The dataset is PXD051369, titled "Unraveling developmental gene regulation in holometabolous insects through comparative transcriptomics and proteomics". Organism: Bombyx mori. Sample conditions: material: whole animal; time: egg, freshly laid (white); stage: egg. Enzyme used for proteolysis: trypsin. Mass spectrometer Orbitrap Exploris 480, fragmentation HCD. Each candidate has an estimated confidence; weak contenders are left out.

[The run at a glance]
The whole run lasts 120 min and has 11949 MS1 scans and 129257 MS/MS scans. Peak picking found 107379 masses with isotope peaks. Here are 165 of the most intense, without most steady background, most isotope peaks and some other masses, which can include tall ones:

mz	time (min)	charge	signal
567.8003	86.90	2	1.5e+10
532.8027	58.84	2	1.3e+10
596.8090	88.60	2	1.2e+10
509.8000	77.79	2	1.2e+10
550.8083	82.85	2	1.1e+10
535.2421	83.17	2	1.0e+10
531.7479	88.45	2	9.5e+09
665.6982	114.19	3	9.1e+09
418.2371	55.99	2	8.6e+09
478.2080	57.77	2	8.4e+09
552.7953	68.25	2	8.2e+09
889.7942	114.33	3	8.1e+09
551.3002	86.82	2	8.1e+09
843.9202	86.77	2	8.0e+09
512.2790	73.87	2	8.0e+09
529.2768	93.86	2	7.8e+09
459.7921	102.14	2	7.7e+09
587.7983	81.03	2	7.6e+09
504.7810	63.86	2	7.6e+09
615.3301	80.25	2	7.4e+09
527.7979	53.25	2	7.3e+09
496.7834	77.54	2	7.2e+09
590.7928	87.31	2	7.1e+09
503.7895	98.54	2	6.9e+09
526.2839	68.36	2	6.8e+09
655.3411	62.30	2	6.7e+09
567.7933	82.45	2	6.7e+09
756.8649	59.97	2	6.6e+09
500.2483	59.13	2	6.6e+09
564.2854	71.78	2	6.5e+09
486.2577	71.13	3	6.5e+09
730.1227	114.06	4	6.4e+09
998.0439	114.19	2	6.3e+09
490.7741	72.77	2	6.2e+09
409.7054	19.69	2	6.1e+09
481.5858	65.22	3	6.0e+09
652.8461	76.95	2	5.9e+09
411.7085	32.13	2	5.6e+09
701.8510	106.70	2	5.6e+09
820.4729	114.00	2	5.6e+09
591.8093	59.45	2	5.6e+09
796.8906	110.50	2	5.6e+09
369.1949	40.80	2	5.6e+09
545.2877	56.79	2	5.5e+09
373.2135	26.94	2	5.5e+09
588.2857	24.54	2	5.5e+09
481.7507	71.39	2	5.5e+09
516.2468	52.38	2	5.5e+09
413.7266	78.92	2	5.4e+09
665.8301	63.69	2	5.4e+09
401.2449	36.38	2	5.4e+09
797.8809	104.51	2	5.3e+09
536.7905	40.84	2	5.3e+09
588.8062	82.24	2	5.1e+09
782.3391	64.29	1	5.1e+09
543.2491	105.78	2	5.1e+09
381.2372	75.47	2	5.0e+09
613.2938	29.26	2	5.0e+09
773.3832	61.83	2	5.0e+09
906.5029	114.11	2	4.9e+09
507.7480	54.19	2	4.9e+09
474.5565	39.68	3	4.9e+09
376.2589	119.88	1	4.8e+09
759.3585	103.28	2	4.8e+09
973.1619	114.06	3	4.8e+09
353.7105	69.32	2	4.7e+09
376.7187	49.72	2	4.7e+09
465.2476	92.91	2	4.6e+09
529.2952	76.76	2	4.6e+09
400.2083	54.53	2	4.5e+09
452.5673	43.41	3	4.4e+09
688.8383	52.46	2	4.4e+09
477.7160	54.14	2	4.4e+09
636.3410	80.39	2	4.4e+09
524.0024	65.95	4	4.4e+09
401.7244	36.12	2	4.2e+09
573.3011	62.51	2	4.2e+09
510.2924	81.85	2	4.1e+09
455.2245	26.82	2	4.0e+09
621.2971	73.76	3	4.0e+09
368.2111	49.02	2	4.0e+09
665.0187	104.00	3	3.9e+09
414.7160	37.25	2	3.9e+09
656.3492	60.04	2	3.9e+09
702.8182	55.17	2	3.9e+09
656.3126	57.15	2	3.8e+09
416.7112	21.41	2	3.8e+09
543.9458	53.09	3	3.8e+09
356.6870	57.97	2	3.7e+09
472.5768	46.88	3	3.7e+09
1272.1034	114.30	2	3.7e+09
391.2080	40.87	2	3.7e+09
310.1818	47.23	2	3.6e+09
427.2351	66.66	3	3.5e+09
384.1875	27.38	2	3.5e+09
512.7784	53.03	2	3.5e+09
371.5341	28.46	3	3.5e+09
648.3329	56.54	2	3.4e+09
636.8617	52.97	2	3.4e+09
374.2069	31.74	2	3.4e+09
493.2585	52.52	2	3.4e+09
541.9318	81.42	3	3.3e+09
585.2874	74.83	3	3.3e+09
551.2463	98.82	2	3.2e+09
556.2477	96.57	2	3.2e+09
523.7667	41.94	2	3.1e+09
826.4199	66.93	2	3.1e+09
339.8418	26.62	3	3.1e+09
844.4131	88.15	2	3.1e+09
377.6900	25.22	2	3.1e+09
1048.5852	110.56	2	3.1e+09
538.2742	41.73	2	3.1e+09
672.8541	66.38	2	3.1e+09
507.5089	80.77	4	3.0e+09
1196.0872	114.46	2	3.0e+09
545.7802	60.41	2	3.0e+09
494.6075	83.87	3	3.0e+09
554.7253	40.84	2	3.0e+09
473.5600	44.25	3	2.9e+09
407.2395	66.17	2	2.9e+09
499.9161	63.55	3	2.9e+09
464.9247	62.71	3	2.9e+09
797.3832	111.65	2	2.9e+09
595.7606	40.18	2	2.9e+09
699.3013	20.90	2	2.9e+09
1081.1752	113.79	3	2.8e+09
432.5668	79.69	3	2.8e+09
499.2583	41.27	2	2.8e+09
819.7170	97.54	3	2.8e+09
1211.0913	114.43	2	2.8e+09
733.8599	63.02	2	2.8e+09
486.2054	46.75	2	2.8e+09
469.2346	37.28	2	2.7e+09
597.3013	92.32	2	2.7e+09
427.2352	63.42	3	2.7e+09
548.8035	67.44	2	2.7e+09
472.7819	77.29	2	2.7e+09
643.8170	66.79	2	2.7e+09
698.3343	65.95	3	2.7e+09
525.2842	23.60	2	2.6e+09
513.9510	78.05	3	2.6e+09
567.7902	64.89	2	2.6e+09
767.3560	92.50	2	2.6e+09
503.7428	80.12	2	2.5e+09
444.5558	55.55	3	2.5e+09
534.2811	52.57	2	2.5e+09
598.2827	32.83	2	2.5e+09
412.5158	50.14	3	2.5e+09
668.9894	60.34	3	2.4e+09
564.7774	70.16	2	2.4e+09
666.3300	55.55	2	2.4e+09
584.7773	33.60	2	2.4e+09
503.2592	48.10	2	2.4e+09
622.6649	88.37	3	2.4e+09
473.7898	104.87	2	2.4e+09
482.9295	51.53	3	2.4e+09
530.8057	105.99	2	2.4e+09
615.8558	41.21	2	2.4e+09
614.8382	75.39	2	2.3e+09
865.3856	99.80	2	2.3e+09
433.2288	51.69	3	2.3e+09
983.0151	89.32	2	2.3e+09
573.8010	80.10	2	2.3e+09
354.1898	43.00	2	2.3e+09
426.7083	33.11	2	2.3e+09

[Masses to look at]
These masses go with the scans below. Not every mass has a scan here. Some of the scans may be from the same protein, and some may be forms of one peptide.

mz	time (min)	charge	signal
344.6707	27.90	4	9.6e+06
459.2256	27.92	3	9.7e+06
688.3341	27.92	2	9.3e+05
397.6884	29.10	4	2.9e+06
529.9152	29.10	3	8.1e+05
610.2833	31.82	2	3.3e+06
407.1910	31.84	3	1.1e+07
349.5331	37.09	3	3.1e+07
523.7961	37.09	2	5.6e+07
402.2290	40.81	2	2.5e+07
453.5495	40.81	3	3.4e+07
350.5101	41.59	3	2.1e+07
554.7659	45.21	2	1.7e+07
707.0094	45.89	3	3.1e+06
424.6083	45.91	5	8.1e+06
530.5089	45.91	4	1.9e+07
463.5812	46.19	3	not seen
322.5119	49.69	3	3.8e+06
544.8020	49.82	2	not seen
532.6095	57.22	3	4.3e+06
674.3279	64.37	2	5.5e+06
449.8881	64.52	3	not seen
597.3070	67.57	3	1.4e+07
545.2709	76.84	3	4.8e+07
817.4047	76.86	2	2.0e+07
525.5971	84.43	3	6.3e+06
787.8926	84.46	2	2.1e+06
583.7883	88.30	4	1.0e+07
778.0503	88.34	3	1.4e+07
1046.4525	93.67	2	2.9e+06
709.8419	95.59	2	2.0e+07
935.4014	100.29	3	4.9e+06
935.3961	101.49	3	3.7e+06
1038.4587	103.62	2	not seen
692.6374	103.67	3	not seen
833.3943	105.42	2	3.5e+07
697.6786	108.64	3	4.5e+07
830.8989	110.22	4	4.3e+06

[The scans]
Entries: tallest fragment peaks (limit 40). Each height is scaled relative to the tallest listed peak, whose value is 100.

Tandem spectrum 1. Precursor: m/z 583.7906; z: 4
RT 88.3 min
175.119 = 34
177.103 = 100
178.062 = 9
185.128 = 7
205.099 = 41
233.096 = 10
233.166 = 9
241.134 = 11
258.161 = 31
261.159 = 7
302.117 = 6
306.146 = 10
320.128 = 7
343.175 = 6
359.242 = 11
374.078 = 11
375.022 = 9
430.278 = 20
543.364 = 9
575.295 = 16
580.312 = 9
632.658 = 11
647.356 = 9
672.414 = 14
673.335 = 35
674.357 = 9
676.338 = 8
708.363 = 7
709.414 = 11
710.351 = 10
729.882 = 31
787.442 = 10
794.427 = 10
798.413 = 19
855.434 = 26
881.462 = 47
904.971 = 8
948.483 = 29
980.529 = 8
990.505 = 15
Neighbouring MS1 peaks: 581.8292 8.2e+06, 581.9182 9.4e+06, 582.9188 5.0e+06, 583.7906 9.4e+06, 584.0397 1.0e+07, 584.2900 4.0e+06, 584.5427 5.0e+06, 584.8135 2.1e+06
Call: GFTMSVNHLADRTDDELAALR
Match confidence: 99%
From: Counting factor associated protein D (A0A8R2HQW9)
Annotation:
175.12,y1
177.10,a2
185.13,internal-LA
205.10,b2
233.10,internal-TM
302.12,internal-TMS-H2O
306.15,b3
320.13,internal-TMS
343.18,internal-ADR
359.24,y3
430.28,y4
543.36,y5
580.31,y10++
632.66,y17+++
672.41,y6
673.34,y12++
676.34,y18+++
729.88,y13++
787.44,y7
798.41,y14++
855.43,y15++
904.97,y16++
948.48,y17++

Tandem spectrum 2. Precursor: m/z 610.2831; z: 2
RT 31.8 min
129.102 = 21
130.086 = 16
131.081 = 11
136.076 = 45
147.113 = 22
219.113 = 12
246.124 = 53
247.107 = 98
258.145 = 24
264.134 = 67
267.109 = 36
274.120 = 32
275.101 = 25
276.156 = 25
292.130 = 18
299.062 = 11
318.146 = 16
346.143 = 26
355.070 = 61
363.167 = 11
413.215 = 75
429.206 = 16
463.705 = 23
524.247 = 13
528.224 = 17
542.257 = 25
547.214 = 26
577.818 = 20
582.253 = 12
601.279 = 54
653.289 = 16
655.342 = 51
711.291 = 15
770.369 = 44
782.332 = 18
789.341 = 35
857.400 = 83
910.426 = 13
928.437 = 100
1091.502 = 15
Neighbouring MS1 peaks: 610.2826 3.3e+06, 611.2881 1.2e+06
Call: QYASDLEHEK
Match confidence: 99%
From: Counting factor associated protein D (A0A8R2HQW9)
Annotation:
129.10,y1-H2O
130.09,y1-NH3
136.08,imm. Y
147.11,y1
258.15,y2-H2O
264.13,a2
267.11,internal-EH
274.12,b2-H2O
275.10,b2-NH3
276.16,y2
292.13,b2
346.14,b3-NH3
363.17,b3
413.22,y3
429.21,y7++
463.71,b8-H2O++
524.25,y4-H2O
528.22,b9-H2O++
542.26,y4
547.21,b5-H2O
601.28,precursor-H2O++
655.34,y5
770.37,y6
789.34,b7-H2O
857.40,y7
910.43,y8-H2O
928.44,y8
1091.50,y9

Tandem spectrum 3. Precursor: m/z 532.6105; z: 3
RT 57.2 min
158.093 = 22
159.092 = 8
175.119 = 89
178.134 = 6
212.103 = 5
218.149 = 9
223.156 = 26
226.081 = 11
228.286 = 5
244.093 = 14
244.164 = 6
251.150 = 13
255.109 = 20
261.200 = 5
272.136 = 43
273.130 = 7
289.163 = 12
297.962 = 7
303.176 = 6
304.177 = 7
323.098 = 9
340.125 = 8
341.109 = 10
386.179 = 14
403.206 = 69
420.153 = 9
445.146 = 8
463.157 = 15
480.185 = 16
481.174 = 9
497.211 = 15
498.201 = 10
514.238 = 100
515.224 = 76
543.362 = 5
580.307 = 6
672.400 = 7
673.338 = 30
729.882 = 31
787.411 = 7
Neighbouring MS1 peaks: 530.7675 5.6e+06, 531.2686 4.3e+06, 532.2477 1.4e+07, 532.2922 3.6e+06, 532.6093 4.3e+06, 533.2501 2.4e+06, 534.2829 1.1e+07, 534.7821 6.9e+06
Relative to scan 1, the neutral mass is about 736.32 Da lighter. Recurring here: that scan's y1, y5, y6, y10++, y12++ and y13++.
Call: HLADRTDDELAALR
Match confidence: 90%
From: Counting factor associated protein D (A0A8R2HQW9)
Annotation:
158.09,y1-NH3
175.12,y1
223.16,a2
251.15,b2
304.18,b3-H2O
543.36,y5
580.31,y10++
672.40,y6
673.34,y12++
729.88,y13++

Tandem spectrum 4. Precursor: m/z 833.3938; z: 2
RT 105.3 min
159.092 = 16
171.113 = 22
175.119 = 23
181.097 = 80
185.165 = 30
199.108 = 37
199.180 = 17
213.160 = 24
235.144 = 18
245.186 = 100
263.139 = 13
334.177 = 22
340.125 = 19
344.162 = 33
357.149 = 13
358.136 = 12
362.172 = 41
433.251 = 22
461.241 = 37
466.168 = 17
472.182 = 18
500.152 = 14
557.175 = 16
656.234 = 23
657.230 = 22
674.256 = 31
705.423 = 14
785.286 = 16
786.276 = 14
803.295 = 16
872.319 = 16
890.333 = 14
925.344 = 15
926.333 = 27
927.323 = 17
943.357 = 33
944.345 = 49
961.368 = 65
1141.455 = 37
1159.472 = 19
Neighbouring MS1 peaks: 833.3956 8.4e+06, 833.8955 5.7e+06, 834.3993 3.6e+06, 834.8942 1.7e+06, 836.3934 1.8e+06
Call: ENNC(+57.02)GVESAPTYVLI
Match confidence: 99%
From: Counting factor associated protein D (A0A8R2HQW9)
Annotation:
171.11,internal-PT-CO
181.10,internal-PT-H2O
185.17,internal-VL-CO
199.11,internal-PT
213.16,internal-VL
235.14,internal-YV-CO
245.19,y2
263.14,internal-YV
340.13,b3-H2O
344.16,internal-PTY-H2O
358.14,b3
362.17,internal-PTY
461.24,internal-PTYV
500.15,b4-H2O
557.18,b5-H2O
657.23,b6-NH3
674.26,b6
705.42,y6
785.29,b7-H2O
786.28,b7-NH3
803.30,b7
872.32,b8-H2O
890.33,b8
943.36,b9-H2O
944.35,b9-NH3
961.37,b9
1141.46,b11-H2O
1159.47,b11

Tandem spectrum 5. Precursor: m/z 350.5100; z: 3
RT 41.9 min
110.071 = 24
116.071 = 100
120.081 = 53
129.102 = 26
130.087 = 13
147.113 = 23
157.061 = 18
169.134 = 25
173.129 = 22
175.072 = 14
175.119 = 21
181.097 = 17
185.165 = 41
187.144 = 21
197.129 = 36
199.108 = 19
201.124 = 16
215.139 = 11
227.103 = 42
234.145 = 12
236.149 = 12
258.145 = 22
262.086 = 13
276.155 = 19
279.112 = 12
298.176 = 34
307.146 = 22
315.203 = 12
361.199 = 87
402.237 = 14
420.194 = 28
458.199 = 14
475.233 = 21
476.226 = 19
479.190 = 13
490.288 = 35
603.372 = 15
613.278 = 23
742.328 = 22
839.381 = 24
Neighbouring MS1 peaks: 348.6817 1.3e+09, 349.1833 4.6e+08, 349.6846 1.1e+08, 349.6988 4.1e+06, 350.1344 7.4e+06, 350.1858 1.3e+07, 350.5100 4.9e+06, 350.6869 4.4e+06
Call: LPPEHDWR
Match confidence: 99%
From: Counting factor associated protein D (A0A8R2HQW9)
Annotation:
110.07,imm. H
175.12,y1
307.15,y4++
361.20,y2
420.19,y6++
476.23,y3
479.19,internal-PEHD
613.28,y4
742.33,y5
839.38,y6

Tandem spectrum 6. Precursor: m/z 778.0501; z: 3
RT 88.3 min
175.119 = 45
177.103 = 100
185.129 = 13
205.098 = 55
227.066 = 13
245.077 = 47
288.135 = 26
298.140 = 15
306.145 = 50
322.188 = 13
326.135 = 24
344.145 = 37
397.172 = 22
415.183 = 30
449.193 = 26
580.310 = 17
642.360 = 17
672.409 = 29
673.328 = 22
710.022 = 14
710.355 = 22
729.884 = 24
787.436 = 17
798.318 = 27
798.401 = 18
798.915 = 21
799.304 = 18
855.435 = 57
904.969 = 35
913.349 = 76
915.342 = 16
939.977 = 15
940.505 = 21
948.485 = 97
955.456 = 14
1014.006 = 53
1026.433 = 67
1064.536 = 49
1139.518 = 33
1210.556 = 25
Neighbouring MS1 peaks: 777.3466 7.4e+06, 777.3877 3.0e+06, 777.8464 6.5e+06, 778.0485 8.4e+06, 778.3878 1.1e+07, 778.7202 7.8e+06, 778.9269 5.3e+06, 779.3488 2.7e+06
The same neutral mass as scan 1, in a different charge state and at about the same time. Recurring here: that scan's y1, y6, y7, y10++, y13++, y15++, y16++ and y17++.
Call: GFTMSVNHLADRTDDELAALR
Match confidence: 99%
From: Counting factor associated protein D (A0A8R2HQW9)
Annotation:
175.12,y1
177.10,a2
185.13,internal-LA
205.10,b2
288.14,b3-H2O
306.15,b3
322.19,internal-HLA
580.31,y10++
672.41,y6
710.02,y19+++
710.36,y19+++ M+1
729.88,y13++
787.44,y7
855.44,y15++
904.97,y16++
939.98,y17-NH3++
948.49,y17++
1014.01,y18++
1064.54,y19++
Likely co-fragmented peptide: EDVALIDSFDC(+57.02)GGR/2 at m/z 777.35, with b2 245.08, b3 344.15, b4 415.18, y4 449.19, y7 798.32, y8 913.35, y9 1026.43, y10 1139.52, y11 1210.56

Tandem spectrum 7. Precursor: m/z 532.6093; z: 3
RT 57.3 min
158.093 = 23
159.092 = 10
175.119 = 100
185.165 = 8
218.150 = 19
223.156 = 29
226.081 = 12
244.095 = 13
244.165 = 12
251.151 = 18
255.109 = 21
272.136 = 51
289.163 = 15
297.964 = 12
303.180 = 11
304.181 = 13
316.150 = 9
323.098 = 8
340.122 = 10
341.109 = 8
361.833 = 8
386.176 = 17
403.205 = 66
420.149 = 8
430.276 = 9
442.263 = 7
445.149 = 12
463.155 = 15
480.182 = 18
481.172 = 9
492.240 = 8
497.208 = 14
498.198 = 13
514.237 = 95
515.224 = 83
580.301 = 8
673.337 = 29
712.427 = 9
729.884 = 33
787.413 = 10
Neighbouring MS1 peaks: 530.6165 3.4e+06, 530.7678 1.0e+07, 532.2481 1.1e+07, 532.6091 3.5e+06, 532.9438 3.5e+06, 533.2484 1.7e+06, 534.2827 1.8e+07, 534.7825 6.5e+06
Same precursor as scan 3 and at about the same time. Recurring here: that scan's b2, y1, y10++, y12++ and y13++.
Call: HLADRTDDELAALR
Match confidence: 75%
Not ruled out: another sequence or form (25%)
From: Counting factor associated protein D (A0A8R2HQW9), if the peptide is right
Annotation:
158.09,y1-NH3
175.12,y1
223.16,a2
251.15,b2
304.18,b3-H2O
430.28,y4
580.30,y10++
673.34,y12++
729.88,y13++

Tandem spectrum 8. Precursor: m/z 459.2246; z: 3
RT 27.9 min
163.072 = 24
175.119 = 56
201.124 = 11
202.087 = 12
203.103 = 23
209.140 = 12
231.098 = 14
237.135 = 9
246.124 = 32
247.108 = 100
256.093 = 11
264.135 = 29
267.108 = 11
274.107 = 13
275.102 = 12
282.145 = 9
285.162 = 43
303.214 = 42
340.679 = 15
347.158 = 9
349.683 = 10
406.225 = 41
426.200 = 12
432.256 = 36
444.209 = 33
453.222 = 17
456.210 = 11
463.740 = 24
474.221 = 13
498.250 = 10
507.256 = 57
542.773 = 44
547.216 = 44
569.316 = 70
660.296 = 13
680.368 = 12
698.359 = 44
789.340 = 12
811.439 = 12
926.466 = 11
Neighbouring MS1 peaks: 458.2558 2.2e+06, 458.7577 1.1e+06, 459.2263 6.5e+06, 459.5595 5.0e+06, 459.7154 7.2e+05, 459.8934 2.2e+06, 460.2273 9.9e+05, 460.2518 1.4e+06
Relative to scan 2, the neutral mass is about 156.10 Da heavier. Shifted by that mass: that scan's y1 to 303.21 (y2 here), y2 to 432.26 (y3 here), y3 to 569.32 (y4 here), y4 to 698.36 (y5 here), y5 to 811.44 (y6 here).
Call: QYASDLEHEKR
Match confidence: 99%
From: Counting factor associated protein D (A0A8R2HQW9)
Annotation:
175.12,y1
264.14,a2
267.11,internal-EH
275.10,b2-NH3
285.16,y4++
303.21,y2
340.68,y5-H2O++
349.68,y5++
406.23,y6++
432.26,y3
453.22,precursor-H2O+++
463.74,y7++
498.25,y8-H2O++
507.26,y8++
542.77,y9++
547.22,b5-H2O
569.32,y4
660.30,b6-H2O
698.36,y5
789.34,b7-H2O
811.44,y6
926.47,y7

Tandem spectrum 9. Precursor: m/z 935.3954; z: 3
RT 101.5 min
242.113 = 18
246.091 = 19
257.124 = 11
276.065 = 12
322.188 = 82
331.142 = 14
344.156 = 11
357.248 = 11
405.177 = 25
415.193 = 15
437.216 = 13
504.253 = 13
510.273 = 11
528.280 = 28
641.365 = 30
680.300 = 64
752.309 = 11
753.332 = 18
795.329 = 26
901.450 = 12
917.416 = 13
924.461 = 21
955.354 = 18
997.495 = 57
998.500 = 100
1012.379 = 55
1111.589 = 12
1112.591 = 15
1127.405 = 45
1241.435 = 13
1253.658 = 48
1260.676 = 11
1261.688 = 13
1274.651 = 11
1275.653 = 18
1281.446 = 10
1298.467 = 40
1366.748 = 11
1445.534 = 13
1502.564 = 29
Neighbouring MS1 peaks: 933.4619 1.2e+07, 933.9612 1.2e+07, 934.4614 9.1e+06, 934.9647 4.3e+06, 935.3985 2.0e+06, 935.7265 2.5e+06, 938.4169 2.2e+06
Call: LSQQALIDC(+57.02)SWGFGNN(+0.98)GC(+57.02)DGGEDFR
Match confidence: 99%
From: Counting factor associated protein D (A0A8R2HQW9)
Annotation:
257.12,internal-QQ
276.07,internal-DC(+57.02)
322.19,y2
331.14,internal-SWG
344.16,internal-SQQ
415.19,internal-SQQA
437.22,y3
510.27,b5-H2O
528.28,b5
641.37,b6
680.30,y6
795.33,y7
955.35,y8
1012.38,y9
1127.41,y10
1241.44,y11
1281.45,y12-NH3
1298.47,y12
1445.53,y13
1502.56,y14

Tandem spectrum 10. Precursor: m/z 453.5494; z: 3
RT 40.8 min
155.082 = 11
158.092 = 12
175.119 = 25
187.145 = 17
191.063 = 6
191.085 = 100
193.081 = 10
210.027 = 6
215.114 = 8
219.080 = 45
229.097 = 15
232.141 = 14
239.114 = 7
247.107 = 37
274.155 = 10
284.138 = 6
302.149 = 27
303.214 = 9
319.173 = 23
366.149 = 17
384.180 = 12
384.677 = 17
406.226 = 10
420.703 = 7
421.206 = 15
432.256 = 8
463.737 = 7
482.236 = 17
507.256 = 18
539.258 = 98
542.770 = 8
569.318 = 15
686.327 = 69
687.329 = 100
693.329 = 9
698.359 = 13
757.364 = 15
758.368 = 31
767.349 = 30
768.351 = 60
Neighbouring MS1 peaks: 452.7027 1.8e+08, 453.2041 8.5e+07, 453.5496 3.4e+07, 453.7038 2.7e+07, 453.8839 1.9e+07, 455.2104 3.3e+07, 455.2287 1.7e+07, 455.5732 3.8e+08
Against scan 8, the neutral mass is about 17.03 Da lighter. Recurring here: that scan's y2, y3, y4, y5, y6++, y7++, y8++ and y9++.
Call: (-17.03)-QYASDLEHEKR
Match confidence: 99%
From: Counting factor associated protein D (A0A8R2HQW9)
Annotation:
158.09,y1-NH3
175.12,y1
247.11,a2
303.21,y2
406.23,y6++
432.26,y3
463.74,y7++
507.26,y8++
542.77,y9++
569.32,y4
698.36,y5
Likely co-fragmented peptide: M(+15.99)AFGYSGR/2 at m/z 452.70, with b2 219.08, y2 232.14, y3 319.17, b3 366.15, y4 482.24, y5 539.26, y6 686.33, y7 757.36

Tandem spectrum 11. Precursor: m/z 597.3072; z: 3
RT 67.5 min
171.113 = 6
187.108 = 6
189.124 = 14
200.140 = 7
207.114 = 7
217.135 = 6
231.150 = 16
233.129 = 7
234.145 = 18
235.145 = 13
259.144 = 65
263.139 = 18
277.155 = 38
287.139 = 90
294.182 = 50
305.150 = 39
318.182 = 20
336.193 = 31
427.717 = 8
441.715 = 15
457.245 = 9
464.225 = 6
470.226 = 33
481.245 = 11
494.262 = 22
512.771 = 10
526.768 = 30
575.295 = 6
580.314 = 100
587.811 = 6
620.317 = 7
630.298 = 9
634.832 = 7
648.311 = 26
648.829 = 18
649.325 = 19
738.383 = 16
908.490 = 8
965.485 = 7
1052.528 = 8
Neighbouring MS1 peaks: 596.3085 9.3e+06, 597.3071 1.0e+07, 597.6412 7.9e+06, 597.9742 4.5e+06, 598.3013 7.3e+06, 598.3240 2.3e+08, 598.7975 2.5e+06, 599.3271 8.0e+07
Call: RYSGPSPHGLPFPYSK
Match confidence: 99%
From: Counting factor associated protein D (A0A8R2HQW9)
Annotation:
234.15,y2
441.72,b8++
464.23,b4
470.23,b9++
494.26,y4
526.77,b10++
575.30,b11++
620.32,a6
630.30,b6-H2O
648.31,b6
648.83,b12++
649.33,b12++ M+1
738.38,y6
908.49,y8
1052.53,b10

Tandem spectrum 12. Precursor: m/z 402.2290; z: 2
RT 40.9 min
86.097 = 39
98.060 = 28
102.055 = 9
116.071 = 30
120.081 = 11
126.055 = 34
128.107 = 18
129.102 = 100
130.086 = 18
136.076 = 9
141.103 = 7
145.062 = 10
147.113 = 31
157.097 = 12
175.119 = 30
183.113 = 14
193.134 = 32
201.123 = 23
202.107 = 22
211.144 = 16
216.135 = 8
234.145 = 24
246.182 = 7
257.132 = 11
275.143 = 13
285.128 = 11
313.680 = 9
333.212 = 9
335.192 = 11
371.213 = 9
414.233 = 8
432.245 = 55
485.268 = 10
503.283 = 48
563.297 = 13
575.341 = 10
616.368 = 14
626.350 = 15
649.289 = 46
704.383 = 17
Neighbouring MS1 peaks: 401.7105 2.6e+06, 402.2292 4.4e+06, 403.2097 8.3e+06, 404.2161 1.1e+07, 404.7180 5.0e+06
Call: VEELSVK
Match confidence: 99%
From: Counting factor associated protein D (A0A8R2HQW9)
Annotation:
86.10,imm. L/I
102.06,imm. E
129.10,y1-H2O
130.09,y1-NH3
147.11,y1
201.12,a2
246.18,y2
333.21,y3
575.34,y5
704.38,y6

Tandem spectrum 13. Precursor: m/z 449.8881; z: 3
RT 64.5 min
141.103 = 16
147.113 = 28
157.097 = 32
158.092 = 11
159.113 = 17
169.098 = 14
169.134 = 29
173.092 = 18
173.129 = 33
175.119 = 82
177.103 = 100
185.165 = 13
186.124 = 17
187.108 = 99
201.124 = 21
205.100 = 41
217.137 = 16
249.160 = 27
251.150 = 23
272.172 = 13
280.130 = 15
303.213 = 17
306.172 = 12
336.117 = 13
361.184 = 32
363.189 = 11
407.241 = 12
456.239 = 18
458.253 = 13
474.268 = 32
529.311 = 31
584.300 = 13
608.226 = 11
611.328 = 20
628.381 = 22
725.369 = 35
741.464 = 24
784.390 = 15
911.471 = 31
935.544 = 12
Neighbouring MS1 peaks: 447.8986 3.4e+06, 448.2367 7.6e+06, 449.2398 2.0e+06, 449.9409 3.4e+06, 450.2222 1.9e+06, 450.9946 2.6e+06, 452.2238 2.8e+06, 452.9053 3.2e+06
Compared with scan 6, the neutral mass is about 984.49 Da lighter. The peaks in common include scan 6's b2 and y1. Moved by the same mass, divided by the ion's charge: that scan's y15++ to 363.19 (y6++ here), y17++ to 456.24 (y8++ here).
Call: GFTMSVNHLADR
Match confidence: 99%
From: Counting factor associated protein D (A0A8R2HQW9)
Annotation:
158.09,y1-NH3
159.11,internal-SV-CO
169.10,internal-SV-H2O
175.12,y1
177.10,a2
187.11,internal-SV
205.10,b2
251.15,internal-HL
361.18,y3
363.19,y6++
456.24,y8++
474.27,y4
611.33,y5
725.37,y6
911.47,y8

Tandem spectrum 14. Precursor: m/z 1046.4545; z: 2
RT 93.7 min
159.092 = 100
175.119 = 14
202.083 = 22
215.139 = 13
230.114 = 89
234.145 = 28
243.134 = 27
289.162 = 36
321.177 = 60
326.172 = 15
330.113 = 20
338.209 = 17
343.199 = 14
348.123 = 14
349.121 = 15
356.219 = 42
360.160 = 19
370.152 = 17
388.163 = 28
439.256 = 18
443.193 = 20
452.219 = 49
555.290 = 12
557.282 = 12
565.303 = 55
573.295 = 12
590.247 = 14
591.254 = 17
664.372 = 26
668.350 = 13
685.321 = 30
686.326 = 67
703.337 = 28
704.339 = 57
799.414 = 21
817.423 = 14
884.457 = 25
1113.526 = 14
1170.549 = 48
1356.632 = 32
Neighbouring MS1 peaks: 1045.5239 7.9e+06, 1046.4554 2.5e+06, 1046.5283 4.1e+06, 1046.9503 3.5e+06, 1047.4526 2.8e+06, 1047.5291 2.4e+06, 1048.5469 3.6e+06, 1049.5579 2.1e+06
Call: NSWSNM(+15.99)WGNDGYVLMSSK
Match confidence: 99%
From: Counting factor associated protein D (A0A8R2HQW9)
Annotation:
159.09,imm. W
202.08,b2
234.15,y2
321.18,y3
349.12,internal-SNM(+15.99)
370.15,b3-H2O
388.16,b3
452.22,y4
565.30,y5
664.37,y6
884.46,y8
1113.53,y10
1170.55,y11
1356.63,y12

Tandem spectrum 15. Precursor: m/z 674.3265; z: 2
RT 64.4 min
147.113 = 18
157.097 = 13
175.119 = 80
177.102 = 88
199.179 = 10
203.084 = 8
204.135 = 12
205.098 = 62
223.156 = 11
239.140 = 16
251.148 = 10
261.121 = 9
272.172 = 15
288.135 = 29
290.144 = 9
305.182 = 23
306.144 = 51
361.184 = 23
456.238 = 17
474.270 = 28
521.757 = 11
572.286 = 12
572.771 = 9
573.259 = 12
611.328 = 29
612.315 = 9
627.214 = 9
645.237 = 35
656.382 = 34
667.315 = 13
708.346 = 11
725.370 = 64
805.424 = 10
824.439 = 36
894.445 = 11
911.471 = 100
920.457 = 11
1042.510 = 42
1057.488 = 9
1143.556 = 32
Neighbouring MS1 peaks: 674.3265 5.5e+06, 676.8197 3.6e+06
The same neutral mass as scan 13, in a different charge state and at about the same time. Recurring here: that scan's b2, y1, y3, y4, y5, y6, y8 and y8++.
Call: GFTMSVNHLADR
Match confidence: 99%
From: Counting factor associated protein D (A0A8R2HQW9)
Annotation:
175.12,y1
177.10,a2
205.10,b2
288.14,b3-H2O
290.14,y2
306.14,b3
361.18,y3
456.24,y8++
474.27,y4
521.76,y9++
572.29,y10++
611.33,y5
708.35,y6-NH3
725.37,y6
824.44,y7
894.45,y8-NH3
911.47,y8
1042.51,y9
1143.56,y10

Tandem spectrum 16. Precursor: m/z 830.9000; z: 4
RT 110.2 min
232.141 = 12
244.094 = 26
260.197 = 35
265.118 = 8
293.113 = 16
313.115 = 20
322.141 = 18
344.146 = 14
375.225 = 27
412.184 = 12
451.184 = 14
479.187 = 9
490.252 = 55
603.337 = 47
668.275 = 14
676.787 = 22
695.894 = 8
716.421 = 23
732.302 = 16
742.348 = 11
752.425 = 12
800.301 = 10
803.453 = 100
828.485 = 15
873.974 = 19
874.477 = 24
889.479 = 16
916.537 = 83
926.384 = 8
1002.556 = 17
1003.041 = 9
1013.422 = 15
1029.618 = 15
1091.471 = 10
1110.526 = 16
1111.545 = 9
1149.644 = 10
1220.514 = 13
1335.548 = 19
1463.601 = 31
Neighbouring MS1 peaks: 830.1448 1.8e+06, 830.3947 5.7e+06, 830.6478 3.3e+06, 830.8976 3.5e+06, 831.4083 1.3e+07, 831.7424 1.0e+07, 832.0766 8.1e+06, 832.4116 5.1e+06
Call: DQSVC(+57.02)GSC(+57.02)WSFGTVGAVEGALFLHNGGHLVR at M+3
Match confidence: 60%
Not ruled out: another sequence or form (40%)
From: Counting factor associated protein D (A0A8R2HQW9), if the peptide is right
Annotation:
244.09,b2
313.12,b3-H2O
412.18,b4-H2O
695.89,y13++
752.43,y7
873.97,y17++
874.48,y17++ M+1
889.48,y8
1002.56,y9
1149.64,y10

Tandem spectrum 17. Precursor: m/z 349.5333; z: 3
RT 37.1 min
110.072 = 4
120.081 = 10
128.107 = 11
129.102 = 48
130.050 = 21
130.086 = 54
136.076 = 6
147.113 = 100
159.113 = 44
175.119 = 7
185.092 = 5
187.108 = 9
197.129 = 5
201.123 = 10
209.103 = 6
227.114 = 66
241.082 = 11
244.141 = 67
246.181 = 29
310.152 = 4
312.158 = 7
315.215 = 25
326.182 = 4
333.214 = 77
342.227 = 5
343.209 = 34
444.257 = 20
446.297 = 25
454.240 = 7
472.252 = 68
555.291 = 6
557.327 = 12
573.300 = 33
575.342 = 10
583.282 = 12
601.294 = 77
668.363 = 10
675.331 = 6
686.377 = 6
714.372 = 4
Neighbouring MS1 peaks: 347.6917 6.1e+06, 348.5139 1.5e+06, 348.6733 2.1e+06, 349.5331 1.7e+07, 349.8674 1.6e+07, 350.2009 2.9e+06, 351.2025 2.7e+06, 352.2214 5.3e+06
Relative to scan 12, the neutral mass is about 243.13 Da heavier. Recurring here: scan 12's y1, y2, y3 and y5.
Call: SRVEELSVK
Match confidence: 99%
From: Counting factor associated protein D (A0A8R2HQW9)
Annotation:
129.10,y1-H2O
130.09,y1-NH3
147.11,y1
159.11,internal-SV-CO
187.11,internal-SV
201.12,internal-LS
227.11,b2-NH3
244.14,b2
246.18,y2
315.22,a3
326.18,b3-NH3
333.21,y3
343.21,b3
444.26,a4
446.30,y4
454.24,b4-H2O
472.25,b4
557.33,y5-H2O
573.30,a5
575.34,y5
583.28,b5-H2O
601.29,b5
686.38,y6-H2O
714.37,b6

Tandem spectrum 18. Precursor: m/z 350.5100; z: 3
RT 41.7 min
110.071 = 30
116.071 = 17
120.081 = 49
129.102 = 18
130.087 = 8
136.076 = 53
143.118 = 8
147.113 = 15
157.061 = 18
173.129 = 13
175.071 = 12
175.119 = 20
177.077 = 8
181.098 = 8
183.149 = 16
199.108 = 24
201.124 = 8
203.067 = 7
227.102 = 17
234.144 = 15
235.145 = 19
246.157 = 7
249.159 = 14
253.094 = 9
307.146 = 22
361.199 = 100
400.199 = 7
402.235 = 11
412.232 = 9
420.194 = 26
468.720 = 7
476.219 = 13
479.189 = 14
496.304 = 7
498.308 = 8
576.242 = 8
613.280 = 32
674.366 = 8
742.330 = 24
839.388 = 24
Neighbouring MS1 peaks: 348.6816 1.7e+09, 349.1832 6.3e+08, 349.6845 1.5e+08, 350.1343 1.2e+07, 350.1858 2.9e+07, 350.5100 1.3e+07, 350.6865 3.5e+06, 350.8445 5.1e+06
The same precursor as scan 5 and at about the same time. Shared peaks include that scan's y1, y2, y4, y4++, y5, y6 and y6++.
Call: LPPEHDWR
Match confidence: 99%
From: Counting factor associated protein D (A0A8R2HQW9)
Annotation:
110.07,imm. H
175.12,y1
183.15,a2
199.11,internal-PE-CO
227.10,internal-PE
253.09,internal-HD
307.15,y4++
361.20,y2
420.19,y6++
468.72,y7++
479.19,internal-PEHD
576.24,internal-PPEHD
613.28,y4
742.33,y5
839.39,y6

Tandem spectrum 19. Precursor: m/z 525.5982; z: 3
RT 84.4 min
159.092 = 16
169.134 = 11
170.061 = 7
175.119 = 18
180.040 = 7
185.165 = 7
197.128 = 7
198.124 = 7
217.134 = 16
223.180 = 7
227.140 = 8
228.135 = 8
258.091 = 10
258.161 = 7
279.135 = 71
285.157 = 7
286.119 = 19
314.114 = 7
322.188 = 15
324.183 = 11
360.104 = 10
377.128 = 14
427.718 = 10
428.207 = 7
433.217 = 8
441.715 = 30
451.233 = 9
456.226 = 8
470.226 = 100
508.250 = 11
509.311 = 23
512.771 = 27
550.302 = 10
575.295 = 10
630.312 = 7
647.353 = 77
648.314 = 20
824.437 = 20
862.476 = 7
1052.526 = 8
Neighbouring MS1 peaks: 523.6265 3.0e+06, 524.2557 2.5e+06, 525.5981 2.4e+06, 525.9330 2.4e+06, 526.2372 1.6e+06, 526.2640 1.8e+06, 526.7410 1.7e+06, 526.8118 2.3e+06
Against scan 11, the neutral mass is about 215.13 Da lighter. Shared peaks include that scan's b6, b8++, b9++, b10 and b11++. Moved by the same mass: that scan's y4 to 279.14 (y2 here).
Call: RYSGPSPHGLPFPY
Match confidence: 90%
From: Counting factor associated protein D (A0A8R2HQW9)
Annotation:
279.14,y2
441.72,b8++
470.23,b9++
575.30,b11++
648.31,b6
1052.53,b10

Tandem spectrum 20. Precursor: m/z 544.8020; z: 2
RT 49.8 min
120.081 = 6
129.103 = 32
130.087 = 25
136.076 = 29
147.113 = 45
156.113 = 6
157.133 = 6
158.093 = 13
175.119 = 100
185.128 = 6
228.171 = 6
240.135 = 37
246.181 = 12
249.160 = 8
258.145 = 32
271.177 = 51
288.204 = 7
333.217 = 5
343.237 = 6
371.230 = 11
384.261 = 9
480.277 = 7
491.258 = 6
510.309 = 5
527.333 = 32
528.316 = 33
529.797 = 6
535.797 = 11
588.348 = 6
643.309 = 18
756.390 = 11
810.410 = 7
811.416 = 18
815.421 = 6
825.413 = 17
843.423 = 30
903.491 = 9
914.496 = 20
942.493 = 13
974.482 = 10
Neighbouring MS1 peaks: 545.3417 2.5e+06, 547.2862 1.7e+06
Relative to scan 17, this peptide measures about 42.01 Da heavier. The peaks in common include that scan's y1, y2 and y3. Shifted by that mass: scan 17's b5 to 643.31, b6 to 756.39.
Call: (+42.01)-SRVEELSVK
Match confidence: 70%
Not ruled out: another sequence or form (30%)
From: Counting factor associated protein D (A0A8R2HQW9), if the peptide is right
Annotation:
129.10,y1-H2O
130.09,y1-NH3
147.11,y1
228.17,y2-H2O
246.18,y2
333.22,y3
480.28,y8++
535.80,precursor-H2O++
643.31,b5
756.39,b6
825.41,b7-H2O
843.42,b7
914.50,a8
942.49,b8

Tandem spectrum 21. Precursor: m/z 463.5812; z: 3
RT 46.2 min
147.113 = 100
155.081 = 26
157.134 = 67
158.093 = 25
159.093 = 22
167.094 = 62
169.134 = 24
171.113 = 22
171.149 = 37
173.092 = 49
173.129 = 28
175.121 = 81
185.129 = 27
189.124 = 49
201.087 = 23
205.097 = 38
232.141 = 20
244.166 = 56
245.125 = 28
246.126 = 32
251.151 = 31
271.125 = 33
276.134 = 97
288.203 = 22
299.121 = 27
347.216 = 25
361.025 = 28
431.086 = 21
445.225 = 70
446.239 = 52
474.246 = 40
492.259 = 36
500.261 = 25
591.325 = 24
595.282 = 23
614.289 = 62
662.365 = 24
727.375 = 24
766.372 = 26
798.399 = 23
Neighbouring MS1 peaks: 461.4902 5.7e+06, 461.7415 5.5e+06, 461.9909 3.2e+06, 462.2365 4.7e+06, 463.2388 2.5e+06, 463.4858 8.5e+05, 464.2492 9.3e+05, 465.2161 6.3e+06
Call: HGPISVAIDASH(+57.02)K
Match confidence: 35%
Not ruled out: another sequence or form (65%)
From: Counting factor associated protein D (A0A8R2HQW9), if the peptide is right
Annotation:
147.11,y1
167.09,a2
474.25,b5-H2O
492.26,b5
591.33,b6
614.29,y5
662.37,b7
727.38,y6

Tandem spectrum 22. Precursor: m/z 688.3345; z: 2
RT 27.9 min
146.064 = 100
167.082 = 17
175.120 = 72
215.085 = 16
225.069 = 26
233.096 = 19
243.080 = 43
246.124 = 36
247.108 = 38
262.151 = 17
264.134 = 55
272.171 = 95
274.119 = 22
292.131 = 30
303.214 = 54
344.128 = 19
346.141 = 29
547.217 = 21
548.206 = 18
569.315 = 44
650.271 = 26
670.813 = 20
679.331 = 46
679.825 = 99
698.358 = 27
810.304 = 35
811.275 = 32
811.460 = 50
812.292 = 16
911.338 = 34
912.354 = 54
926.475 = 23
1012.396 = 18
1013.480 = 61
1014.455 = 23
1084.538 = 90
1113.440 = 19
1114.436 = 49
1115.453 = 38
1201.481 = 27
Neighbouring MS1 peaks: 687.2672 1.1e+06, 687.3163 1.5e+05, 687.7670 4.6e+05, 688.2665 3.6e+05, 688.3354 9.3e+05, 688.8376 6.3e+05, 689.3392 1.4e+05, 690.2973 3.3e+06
The same neutral mass as scan 8, at another charge and at about the same time. The peaks in common include scan 8's y1, y2, y4, y5 and y7.
Call: QYASDLEHEKR
Match confidence: 99%
From: Counting factor associated protein D (A0A8R2HQW9)
Annotation:
175.12,y1
264.13,a2
274.12,b2-H2O
292.13,b2
303.21,y2
346.14,b3-NH3
547.22,b5-H2O
569.32,y4
679.33,precursor-H2O++
679.83,precursor-NH3++
698.36,y5
926.48,y7
1084.54,y9

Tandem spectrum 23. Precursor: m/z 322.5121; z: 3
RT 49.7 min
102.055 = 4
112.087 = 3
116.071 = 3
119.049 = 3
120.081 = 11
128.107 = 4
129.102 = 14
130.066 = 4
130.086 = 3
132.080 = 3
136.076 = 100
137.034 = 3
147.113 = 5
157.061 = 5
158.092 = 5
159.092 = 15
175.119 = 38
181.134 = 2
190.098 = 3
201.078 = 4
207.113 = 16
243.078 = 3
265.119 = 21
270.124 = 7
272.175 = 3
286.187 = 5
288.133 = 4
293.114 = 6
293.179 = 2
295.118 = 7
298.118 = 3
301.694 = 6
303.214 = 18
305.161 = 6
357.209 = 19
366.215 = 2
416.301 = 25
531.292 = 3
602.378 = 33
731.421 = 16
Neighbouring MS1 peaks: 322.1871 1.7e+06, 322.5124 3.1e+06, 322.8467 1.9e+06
Call: AYEWIKR
Match confidence: 99%
From: Counting factor associated protein D (A0A8R2HQW9)
Annotation:
102.06,imm. E
112.09,imm. R-NH3
136.08,imm. Y
158.09,y1-NH3
159.09,imm. W
175.12,y1
207.11,a2
265.12,internal-YE-CO
286.19,y2-NH3
293.11,internal-YE
293.18,y4-NH3++
301.69,y4++
303.21,y2
357.21,y5-H2O++
366.22,y5++
416.30,y3
602.38,y4
731.42,y5

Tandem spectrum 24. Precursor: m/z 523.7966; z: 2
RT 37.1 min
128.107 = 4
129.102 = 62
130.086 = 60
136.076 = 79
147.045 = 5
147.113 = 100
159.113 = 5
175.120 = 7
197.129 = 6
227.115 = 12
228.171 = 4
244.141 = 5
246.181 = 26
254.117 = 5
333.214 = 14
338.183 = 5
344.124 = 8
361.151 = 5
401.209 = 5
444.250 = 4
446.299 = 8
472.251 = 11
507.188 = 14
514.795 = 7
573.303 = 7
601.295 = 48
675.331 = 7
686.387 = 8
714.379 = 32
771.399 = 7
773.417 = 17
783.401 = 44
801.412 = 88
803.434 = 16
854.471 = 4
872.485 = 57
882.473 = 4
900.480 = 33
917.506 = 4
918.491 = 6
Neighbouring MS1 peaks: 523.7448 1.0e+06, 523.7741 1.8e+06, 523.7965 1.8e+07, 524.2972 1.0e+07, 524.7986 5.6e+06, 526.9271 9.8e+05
The same neutral mass as scan 17, at another charge and at about the same time. Recurring here: that scan's b2, b4, b5, b6, y1, y2, y3 and y4.
Call: SRVEELSVK
Match confidence: 99%
From: Counting factor associated protein D (A0A8R2HQW9)
Annotation:
129.10,y1-H2O
130.09,y1-NH3
147.11,y1
227.12,b2-NH3
228.17,y2-H2O
244.14,b2
246.18,y2
333.21,y3
401.21,b7++
446.30,y4
472.25,b4
514.80,precursor-H2O++
573.30,a5
601.30,b5
686.39,a6
714.38,b6
773.42,a7
783.40,b7-H2O
801.41,b7
872.49,a8
882.47,b8-H2O
900.48,b8

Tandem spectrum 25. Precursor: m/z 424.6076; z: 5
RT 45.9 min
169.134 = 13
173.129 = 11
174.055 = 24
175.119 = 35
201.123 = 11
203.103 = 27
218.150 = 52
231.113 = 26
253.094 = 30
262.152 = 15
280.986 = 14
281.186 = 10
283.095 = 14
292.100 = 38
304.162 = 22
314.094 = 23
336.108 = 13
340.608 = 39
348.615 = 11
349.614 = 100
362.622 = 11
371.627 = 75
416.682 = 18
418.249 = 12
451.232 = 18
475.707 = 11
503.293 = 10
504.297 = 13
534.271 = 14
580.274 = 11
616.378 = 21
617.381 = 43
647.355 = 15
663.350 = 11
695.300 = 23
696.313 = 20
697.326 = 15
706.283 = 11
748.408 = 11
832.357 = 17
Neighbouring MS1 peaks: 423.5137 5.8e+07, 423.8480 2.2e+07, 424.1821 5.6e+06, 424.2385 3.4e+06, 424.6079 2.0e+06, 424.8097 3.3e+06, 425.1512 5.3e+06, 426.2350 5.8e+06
Call: EFVRPVHDAHVHDEFER
Match confidence: 90%
From: Counting factor associated protein D (A0A8R2HQW9)
Annotation:
175.12,y1
304.16,y2
416.68,y6++
451.23,y3
580.27,y4
695.30,y5
696.31,y11++
832.36,y6

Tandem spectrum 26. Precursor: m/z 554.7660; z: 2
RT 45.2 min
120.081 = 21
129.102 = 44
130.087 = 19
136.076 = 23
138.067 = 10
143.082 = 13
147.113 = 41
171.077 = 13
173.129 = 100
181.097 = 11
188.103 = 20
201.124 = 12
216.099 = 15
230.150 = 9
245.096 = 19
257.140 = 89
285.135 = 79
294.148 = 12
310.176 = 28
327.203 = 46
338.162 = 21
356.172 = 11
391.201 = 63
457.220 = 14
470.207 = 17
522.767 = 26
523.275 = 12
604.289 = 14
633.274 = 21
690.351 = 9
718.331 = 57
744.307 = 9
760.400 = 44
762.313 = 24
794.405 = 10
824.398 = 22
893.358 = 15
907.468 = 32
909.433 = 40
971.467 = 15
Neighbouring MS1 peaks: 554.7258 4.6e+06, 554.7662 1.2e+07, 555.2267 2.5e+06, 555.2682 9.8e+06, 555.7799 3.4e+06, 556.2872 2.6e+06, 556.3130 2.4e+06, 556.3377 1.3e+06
Call: HFATFNPM(+15.99)K
Match confidence: 99%
From: Counting factor associated protein D (A0A8R2HQW9)
Annotation:
120.08,imm. F
129.10,y1-H2O
130.09,y1-NH3
147.11,y1
230.15,y2-CH4SO
245.10,internal-PM(+15.99)
257.14,a2
285.14,b2
294.15,y2
327.20,y3-CH4SO
338.16,b3-H2O
356.17,b3
391.20,y3
457.22,b4
522.77,precursor-CH4SO++
604.29,b5
718.33,b6
760.40,y7-CH4SO
824.40,y7
907.47,y8-CH4SO
971.47,y8
Likely co-fragmented peptide: NTMEYC(+57.02)YK/2 at m/z 554.73, with b2 216.10, y2 310.18, y3 470.21, y4 633.27, y5 762.31, y6 893.36

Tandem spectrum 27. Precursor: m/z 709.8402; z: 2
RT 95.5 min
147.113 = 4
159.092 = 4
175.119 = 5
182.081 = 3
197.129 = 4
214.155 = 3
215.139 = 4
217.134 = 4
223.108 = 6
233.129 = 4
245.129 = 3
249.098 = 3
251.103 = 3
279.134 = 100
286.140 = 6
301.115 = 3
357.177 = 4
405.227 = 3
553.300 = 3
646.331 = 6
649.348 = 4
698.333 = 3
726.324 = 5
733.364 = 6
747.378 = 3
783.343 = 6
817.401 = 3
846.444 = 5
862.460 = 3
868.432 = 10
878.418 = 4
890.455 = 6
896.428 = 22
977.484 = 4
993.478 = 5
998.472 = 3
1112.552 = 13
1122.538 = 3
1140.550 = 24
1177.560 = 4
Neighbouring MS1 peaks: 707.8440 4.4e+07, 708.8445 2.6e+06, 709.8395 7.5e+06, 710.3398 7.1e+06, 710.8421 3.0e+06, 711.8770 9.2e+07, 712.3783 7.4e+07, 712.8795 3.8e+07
Call: YSGPSPHGLPFPY
Match confidence: 99%
From: Counting factor associated protein D (A0A8R2HQW9)
Annotation:
182.08,y1
217.13,internal-PF-CO
223.11,a2
245.13,internal-PF
251.10,b2
279.13,y2
405.23,internal-PHGL
649.35,internal-PHGLPF
726.32,b7
783.34,b8
868.43,a9
878.42,b9-H2O
896.43,b9
993.48,b10
1112.55,a11
1122.54,b11-H2O
1140.55,b11

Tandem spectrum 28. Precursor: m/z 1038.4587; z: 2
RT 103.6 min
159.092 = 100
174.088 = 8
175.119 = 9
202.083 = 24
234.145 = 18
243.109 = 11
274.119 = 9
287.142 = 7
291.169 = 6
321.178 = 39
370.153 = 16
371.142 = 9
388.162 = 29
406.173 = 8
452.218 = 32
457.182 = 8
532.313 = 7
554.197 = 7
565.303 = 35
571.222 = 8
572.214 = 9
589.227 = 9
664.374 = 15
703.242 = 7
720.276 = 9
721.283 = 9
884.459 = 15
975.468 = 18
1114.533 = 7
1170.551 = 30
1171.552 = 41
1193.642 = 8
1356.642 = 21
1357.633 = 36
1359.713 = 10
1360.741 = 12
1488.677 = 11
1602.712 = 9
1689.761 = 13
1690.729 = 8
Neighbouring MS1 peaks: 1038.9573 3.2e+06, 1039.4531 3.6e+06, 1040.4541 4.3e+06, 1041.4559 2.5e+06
Against scan 14, this peptide measures about 15.99 Da lighter. Shared peaks include that scan's b3, y2, y3, y4, y5, y6, y8 and y11.
Call: NSWSNMWGNDGYVLMSSK
Match confidence: 90%
From: Counting factor associated protein D (A0A8R2HQW9)
Annotation:
159.09,imm. W
174.09,a2
202.08,b2
234.15,y2
274.12,internal-SW
321.18,y3
370.15,b3-H2O
388.16,b3
452.22,y4
457.18,b4-H2O
565.30,y5
571.22,b5-H2O
572.21,b5-NH3
664.37,y6
720.28,b6
884.46,y8
1170.55,y11
1171.55,y11 M+1

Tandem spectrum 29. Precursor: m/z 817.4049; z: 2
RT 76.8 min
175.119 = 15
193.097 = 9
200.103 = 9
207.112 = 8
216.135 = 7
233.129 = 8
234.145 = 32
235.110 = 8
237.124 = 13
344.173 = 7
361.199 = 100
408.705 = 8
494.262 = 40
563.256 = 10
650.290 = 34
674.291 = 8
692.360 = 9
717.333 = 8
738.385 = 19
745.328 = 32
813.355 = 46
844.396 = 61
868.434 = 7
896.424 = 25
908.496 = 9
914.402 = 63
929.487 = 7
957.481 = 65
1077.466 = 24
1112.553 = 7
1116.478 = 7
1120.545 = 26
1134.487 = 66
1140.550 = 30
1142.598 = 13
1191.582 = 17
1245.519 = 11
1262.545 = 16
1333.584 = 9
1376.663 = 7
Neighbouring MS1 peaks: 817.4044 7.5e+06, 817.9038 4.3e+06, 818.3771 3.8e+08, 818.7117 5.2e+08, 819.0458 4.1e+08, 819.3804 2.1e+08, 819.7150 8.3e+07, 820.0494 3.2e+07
Compared with scan 11, the neutral mass is about 156.10 Da lighter. The peaks in common include scan 11's y2, y4, y6 and y8. Shifted by that mass: scan 11's b10 to 896.42 (b9 here).
Call: YSGPSPHGLPFPYSK
Match confidence: 90%
From: Counting factor associated protein D (A0A8R2HQW9)
Annotation:
216.14,y2-H2O
234.15,y2
494.26,y4
692.36,y13++
738.39,y6
868.43,a9
896.42,b9
908.50,y8
1112.55,a11
1140.55,b11
1142.60,y10
Likely co-fragmented peptide: YGQSTHAVIYAQGYTYSSDWR/3 at m/z 818.38, with y1 175.12, y2 361.20, y4 563.26, y5 650.29, b6 674.29, b7 745.33, y6 813.36, b8 844.40, y7 914.40, b9 957.48, y8 1077.47, b10 1120.55, y9 1134.49, b11 1191.58, y10 1262.55, y11 1333.58, b13 1376.66

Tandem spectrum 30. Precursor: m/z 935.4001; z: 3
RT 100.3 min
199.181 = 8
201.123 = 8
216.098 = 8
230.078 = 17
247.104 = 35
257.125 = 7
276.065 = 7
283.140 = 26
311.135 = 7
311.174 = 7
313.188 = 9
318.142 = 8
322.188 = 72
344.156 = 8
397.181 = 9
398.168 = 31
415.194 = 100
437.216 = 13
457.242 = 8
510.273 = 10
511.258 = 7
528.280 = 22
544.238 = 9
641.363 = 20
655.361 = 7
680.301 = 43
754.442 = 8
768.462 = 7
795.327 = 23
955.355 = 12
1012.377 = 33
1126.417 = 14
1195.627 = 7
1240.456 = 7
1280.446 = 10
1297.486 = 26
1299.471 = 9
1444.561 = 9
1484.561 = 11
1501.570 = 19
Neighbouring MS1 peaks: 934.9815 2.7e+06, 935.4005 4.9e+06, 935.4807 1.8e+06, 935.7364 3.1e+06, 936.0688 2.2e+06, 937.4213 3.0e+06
Call: LSQQALIDC(+57.02)SWGFGNNGC(+57.02)DGGEDFR at M+1
Match confidence: 99%
From: Counting factor associated protein D (A0A8R2HQW9)
Annotation:
201.12,b2
216.10,internal-SQ
230.08,internal-DGG
257.13,internal-QQ
276.07,internal-DC(+57.02)
311.17,b3-H2O
313.19,internal-QAL
322.19,y2
344.16,internal-SQQ
398.17,y7++
415.19,internal-SQQA
437.22,y3
457.24,b4
510.27,b5-H2O
511.26,b5-NH3
528.28,b5
641.36,b6
680.30,y6
754.44,b7
795.33,y7
955.36,y8
1012.38,y9
1126.42,y10
1240.46,y11
1280.45,y12-NH3
1297.49,y12
1444.56,y13
1484.56,y14-NH3
1501.57,y14

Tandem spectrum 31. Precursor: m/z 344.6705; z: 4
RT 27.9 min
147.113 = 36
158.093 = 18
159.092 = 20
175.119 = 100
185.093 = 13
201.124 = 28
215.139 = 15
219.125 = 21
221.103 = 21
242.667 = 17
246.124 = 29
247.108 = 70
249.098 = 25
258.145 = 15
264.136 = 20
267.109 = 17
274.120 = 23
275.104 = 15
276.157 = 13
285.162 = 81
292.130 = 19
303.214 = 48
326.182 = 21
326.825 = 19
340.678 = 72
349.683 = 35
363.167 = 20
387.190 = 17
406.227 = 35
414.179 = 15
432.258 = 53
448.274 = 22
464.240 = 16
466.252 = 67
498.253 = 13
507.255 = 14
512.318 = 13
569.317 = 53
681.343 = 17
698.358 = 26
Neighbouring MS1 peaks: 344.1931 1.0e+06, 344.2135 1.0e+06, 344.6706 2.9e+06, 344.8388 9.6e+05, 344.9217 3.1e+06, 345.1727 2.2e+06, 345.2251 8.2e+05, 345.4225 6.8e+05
The same neutral mass as scan 8, at another charge and at about the same time. Recurring here: that scan's y2, y3, y4, y4++, y5, y5++, y6++ and y8++.
Call: QYASDLEHEKR
Match confidence: 99%
From: Counting factor associated protein D (A0A8R2HQW9)
Annotation:
158.09,y1-NH3
175.12,y1
249.10,internal-EH-H2O
258.15,internal-EK
264.14,a2
267.11,internal-EH
274.12,b2-H2O
275.10,b2-NH3
276.16,y4-H2O++
285.16,y4++
292.13,b2
303.21,y2
340.68,y5-H2O++
349.68,y5++
363.17,b3
387.19,internal-ASDL
406.23,y6++
432.26,y3
498.25,y8-H2O++
507.26,y8++
569.32,y4
698.36,y5

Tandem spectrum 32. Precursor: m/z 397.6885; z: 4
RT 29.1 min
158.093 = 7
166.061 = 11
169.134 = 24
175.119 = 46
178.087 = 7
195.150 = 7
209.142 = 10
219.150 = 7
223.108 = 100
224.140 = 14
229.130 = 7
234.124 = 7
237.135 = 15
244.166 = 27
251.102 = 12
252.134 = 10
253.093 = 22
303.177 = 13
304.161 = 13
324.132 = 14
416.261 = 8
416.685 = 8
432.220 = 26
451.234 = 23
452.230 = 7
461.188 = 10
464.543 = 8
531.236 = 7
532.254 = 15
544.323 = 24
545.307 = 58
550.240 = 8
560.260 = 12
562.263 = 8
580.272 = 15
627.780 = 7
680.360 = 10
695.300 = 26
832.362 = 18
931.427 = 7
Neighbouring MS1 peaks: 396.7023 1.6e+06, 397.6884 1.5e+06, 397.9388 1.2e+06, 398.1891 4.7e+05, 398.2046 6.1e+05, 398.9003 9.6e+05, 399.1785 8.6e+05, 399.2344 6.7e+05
Against scan 25, the neutral mass is about 531.28 Da lighter. Shared peaks include that scan's y1, y2, y3, y4, y5, y6 and y6++.
Call: PVHDAHVHDEFER
Match confidence: 99%
From: Counting factor associated protein D (A0A8R2HQW9)
Annotation:
158.09,y1-NH3
169.13,a2
175.12,y1
304.16,y2
324.13,internal-HDA
416.69,y6++
451.23,y3
461.19,internal-HDAH
464.54,y11+++
560.26,b10-H2O++
562.26,y4-H2O
580.27,y4
627.78,y10++
695.30,y5
832.36,y6
931.43,y7

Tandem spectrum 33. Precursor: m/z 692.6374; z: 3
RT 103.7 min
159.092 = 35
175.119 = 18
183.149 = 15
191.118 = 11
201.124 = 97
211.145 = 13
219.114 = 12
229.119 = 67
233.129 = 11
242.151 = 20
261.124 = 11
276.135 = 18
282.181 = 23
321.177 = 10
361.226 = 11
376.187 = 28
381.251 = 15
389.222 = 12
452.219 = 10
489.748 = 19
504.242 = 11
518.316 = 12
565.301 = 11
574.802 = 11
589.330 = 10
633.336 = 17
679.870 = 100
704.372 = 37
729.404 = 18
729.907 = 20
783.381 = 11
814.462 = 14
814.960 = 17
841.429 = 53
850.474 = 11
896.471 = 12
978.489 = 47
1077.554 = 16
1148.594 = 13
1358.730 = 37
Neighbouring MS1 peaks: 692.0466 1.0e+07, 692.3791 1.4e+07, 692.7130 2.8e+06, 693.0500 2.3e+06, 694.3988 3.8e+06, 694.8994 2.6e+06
The same neutral mass as scan 28, in a different charge state and at about the same time. Recurring here: that scan's y3, y4 and y5.
Call: NSWSNMWGNDGYVLMSSK
Match confidence: 60%
Not ruled out: another sequence or form (40%)
From: Counting factor associated protein D (A0A8R2HQW9), if the peptide is right
Annotation:
159.09,imm. W
321.18,y3
452.22,y4
565.30,y5
Likely co-fragmented peptide: DLFAGLVPLAVHHAAAASSAR/3 at m/z 692.04, with y1 175.12, b2 229.12, b3 376.19, b5 504.24, y7 633.34, y8 704.37, y9 841.43, y10 978.49, y11 1077.55, y12 1148.59, y14 1358.73

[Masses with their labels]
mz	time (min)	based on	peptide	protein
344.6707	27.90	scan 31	QYASDLEHEKR	Counting factor associated protein D (A0A8R2HQW9)
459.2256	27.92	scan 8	QYASDLEHEKR	Counting factor associated protein D (A0A8R2HQW9)
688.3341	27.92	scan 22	QYASDLEHEKR	Counting factor associated protein D (A0A8R2HQW9)
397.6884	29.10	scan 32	PVHDAHVHDEFER	Counting factor associated protein D (A0A8R2HQW9)
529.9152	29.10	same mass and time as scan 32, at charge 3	PVHDAHVHDEFER	Counting factor associated protein D (A0A8R2HQW9)
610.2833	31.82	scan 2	QYASDLEHEK	Counting factor associated protein D (A0A8R2HQW9)
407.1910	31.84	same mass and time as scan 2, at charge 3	QYASDLEHEK	Counting factor associated protein D (A0A8R2HQW9)
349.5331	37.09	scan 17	SRVEELSVK	Counting factor associated protein D (A0A8R2HQW9)
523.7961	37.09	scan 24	SRVEELSVK	Counting factor associated protein D (A0A8R2HQW9)
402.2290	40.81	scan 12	VEELSVK	Counting factor associated protein D (A0A8R2HQW9)
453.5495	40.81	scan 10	(-17.03)-QYASDLEHEKR	Counting factor associated protein D (A0A8R2HQW9)
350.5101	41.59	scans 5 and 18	LPPEHDWR	Counting factor associated protein D (A0A8R2HQW9)
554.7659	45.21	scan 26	HFATFNPM(+15.99)K	Counting factor associated protein D (A0A8R2HQW9)
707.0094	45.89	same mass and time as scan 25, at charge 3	EFVRPVHDAHVHDEFER	Counting factor associated protein D (A0A8R2HQW9)
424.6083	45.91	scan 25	EFVRPVHDAHVHDEFER	Counting factor associated protein D (A0A8R2HQW9)
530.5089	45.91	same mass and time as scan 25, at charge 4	EFVRPVHDAHVHDEFER	Counting factor associated protein D (A0A8R2HQW9)
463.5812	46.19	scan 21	HGPISVAIDASH(+57.02)K (only a guess)	Counting factor associated protein D (A0A8R2HQW9), if the peptide is right
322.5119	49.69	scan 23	AYEWIKR	Counting factor associated protein D (A0A8R2HQW9)
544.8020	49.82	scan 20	(+42.01)-SRVEELSVK (uncertain)	Counting factor associated protein D (A0A8R2HQW9), if the peptide is right
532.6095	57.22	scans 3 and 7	HLADRTDDELAALR	Counting factor associated protein D (A0A8R2HQW9)
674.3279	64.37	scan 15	GFTMSVNHLADR	Counting factor associated protein D (A0A8R2HQW9)
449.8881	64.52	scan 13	GFTMSVNHLADR	Counting factor associated protein D (A0A8R2HQW9)
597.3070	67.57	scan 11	RYSGPSPHGLPFPYSK	Counting factor associated protein D (A0A8R2HQW9)
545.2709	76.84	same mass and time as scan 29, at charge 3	YSGPSPHGLPFPYSK	Counting factor associated protein D (A0A8R2HQW9)
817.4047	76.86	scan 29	YSGPSPHGLPFPYSK	Counting factor associated protein D (A0A8R2HQW9)
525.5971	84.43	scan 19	RYSGPSPHGLPFPY	Counting factor associated protein D (A0A8R2HQW9)
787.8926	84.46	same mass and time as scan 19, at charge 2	RYSGPSPHGLPFPY	Counting factor associated protein D (A0A8R2HQW9)
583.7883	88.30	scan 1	GFTMSVNHLADRTDDELAALR	Counting factor associated protein D (A0A8R2HQW9)
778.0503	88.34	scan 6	GFTMSVNHLADRTDDELAALR	Counting factor associated protein D (A0A8R2HQW9)
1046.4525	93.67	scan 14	NSWSNM(+15.99)WGNDGYVLMSSK	Counting factor associated protein D (A0A8R2HQW9)
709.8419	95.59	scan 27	YSGPSPHGLPFPY	Counting factor associated protein D (A0A8R2HQW9)
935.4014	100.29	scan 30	LSQQALIDC(+57.02)SWGFGNNGC(+57.02)DGGEDFR at M+1	Counting factor associated protein D (A0A8R2HQW9)
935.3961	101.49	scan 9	LSQQALIDC(+57.02)SWGFGNN(+0.98)GC(+57.02)DGGEDFR	Counting factor associated protein D (A0A8R2HQW9)
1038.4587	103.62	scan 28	NSWSNMWGNDGYVLMSSK	Counting factor associated protein D (A0A8R2HQW9)
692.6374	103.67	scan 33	NSWSNMWGNDGYVLMSSK (uncertain)	Counting factor associated protein D (A0A8R2HQW9), if the peptide is right
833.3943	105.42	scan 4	ENNC(+57.02)GVESAPTYVLI	Counting factor associated protein D (A0A8R2HQW9)
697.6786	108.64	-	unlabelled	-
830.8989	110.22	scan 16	DQSVC(+57.02)GSC(+57.02)WSFGTVGAVEGALFLHNGGHLVR at M+3 (uncertain)	Counting factor associated protein D (A0A8R2HQW9), if the peptide is right

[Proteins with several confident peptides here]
- Scans 1, 2, 3, 4, 5, 6, 8, 9, 10, 11, 12, 13, 14, 15, 17, 18, 19, 22, 23, 24, 25, 26, 27, 28, 29, 30, 31 and 32: 19 peptides of Counting factor associated protein D (A0A8R2HQW9). These scans cover residues 241-266, 274-284, 304-324, 327-359, 400-431 and 538-570 of its 570 residues. Scans 7, 16, 20, 21 and 33 may belong here too.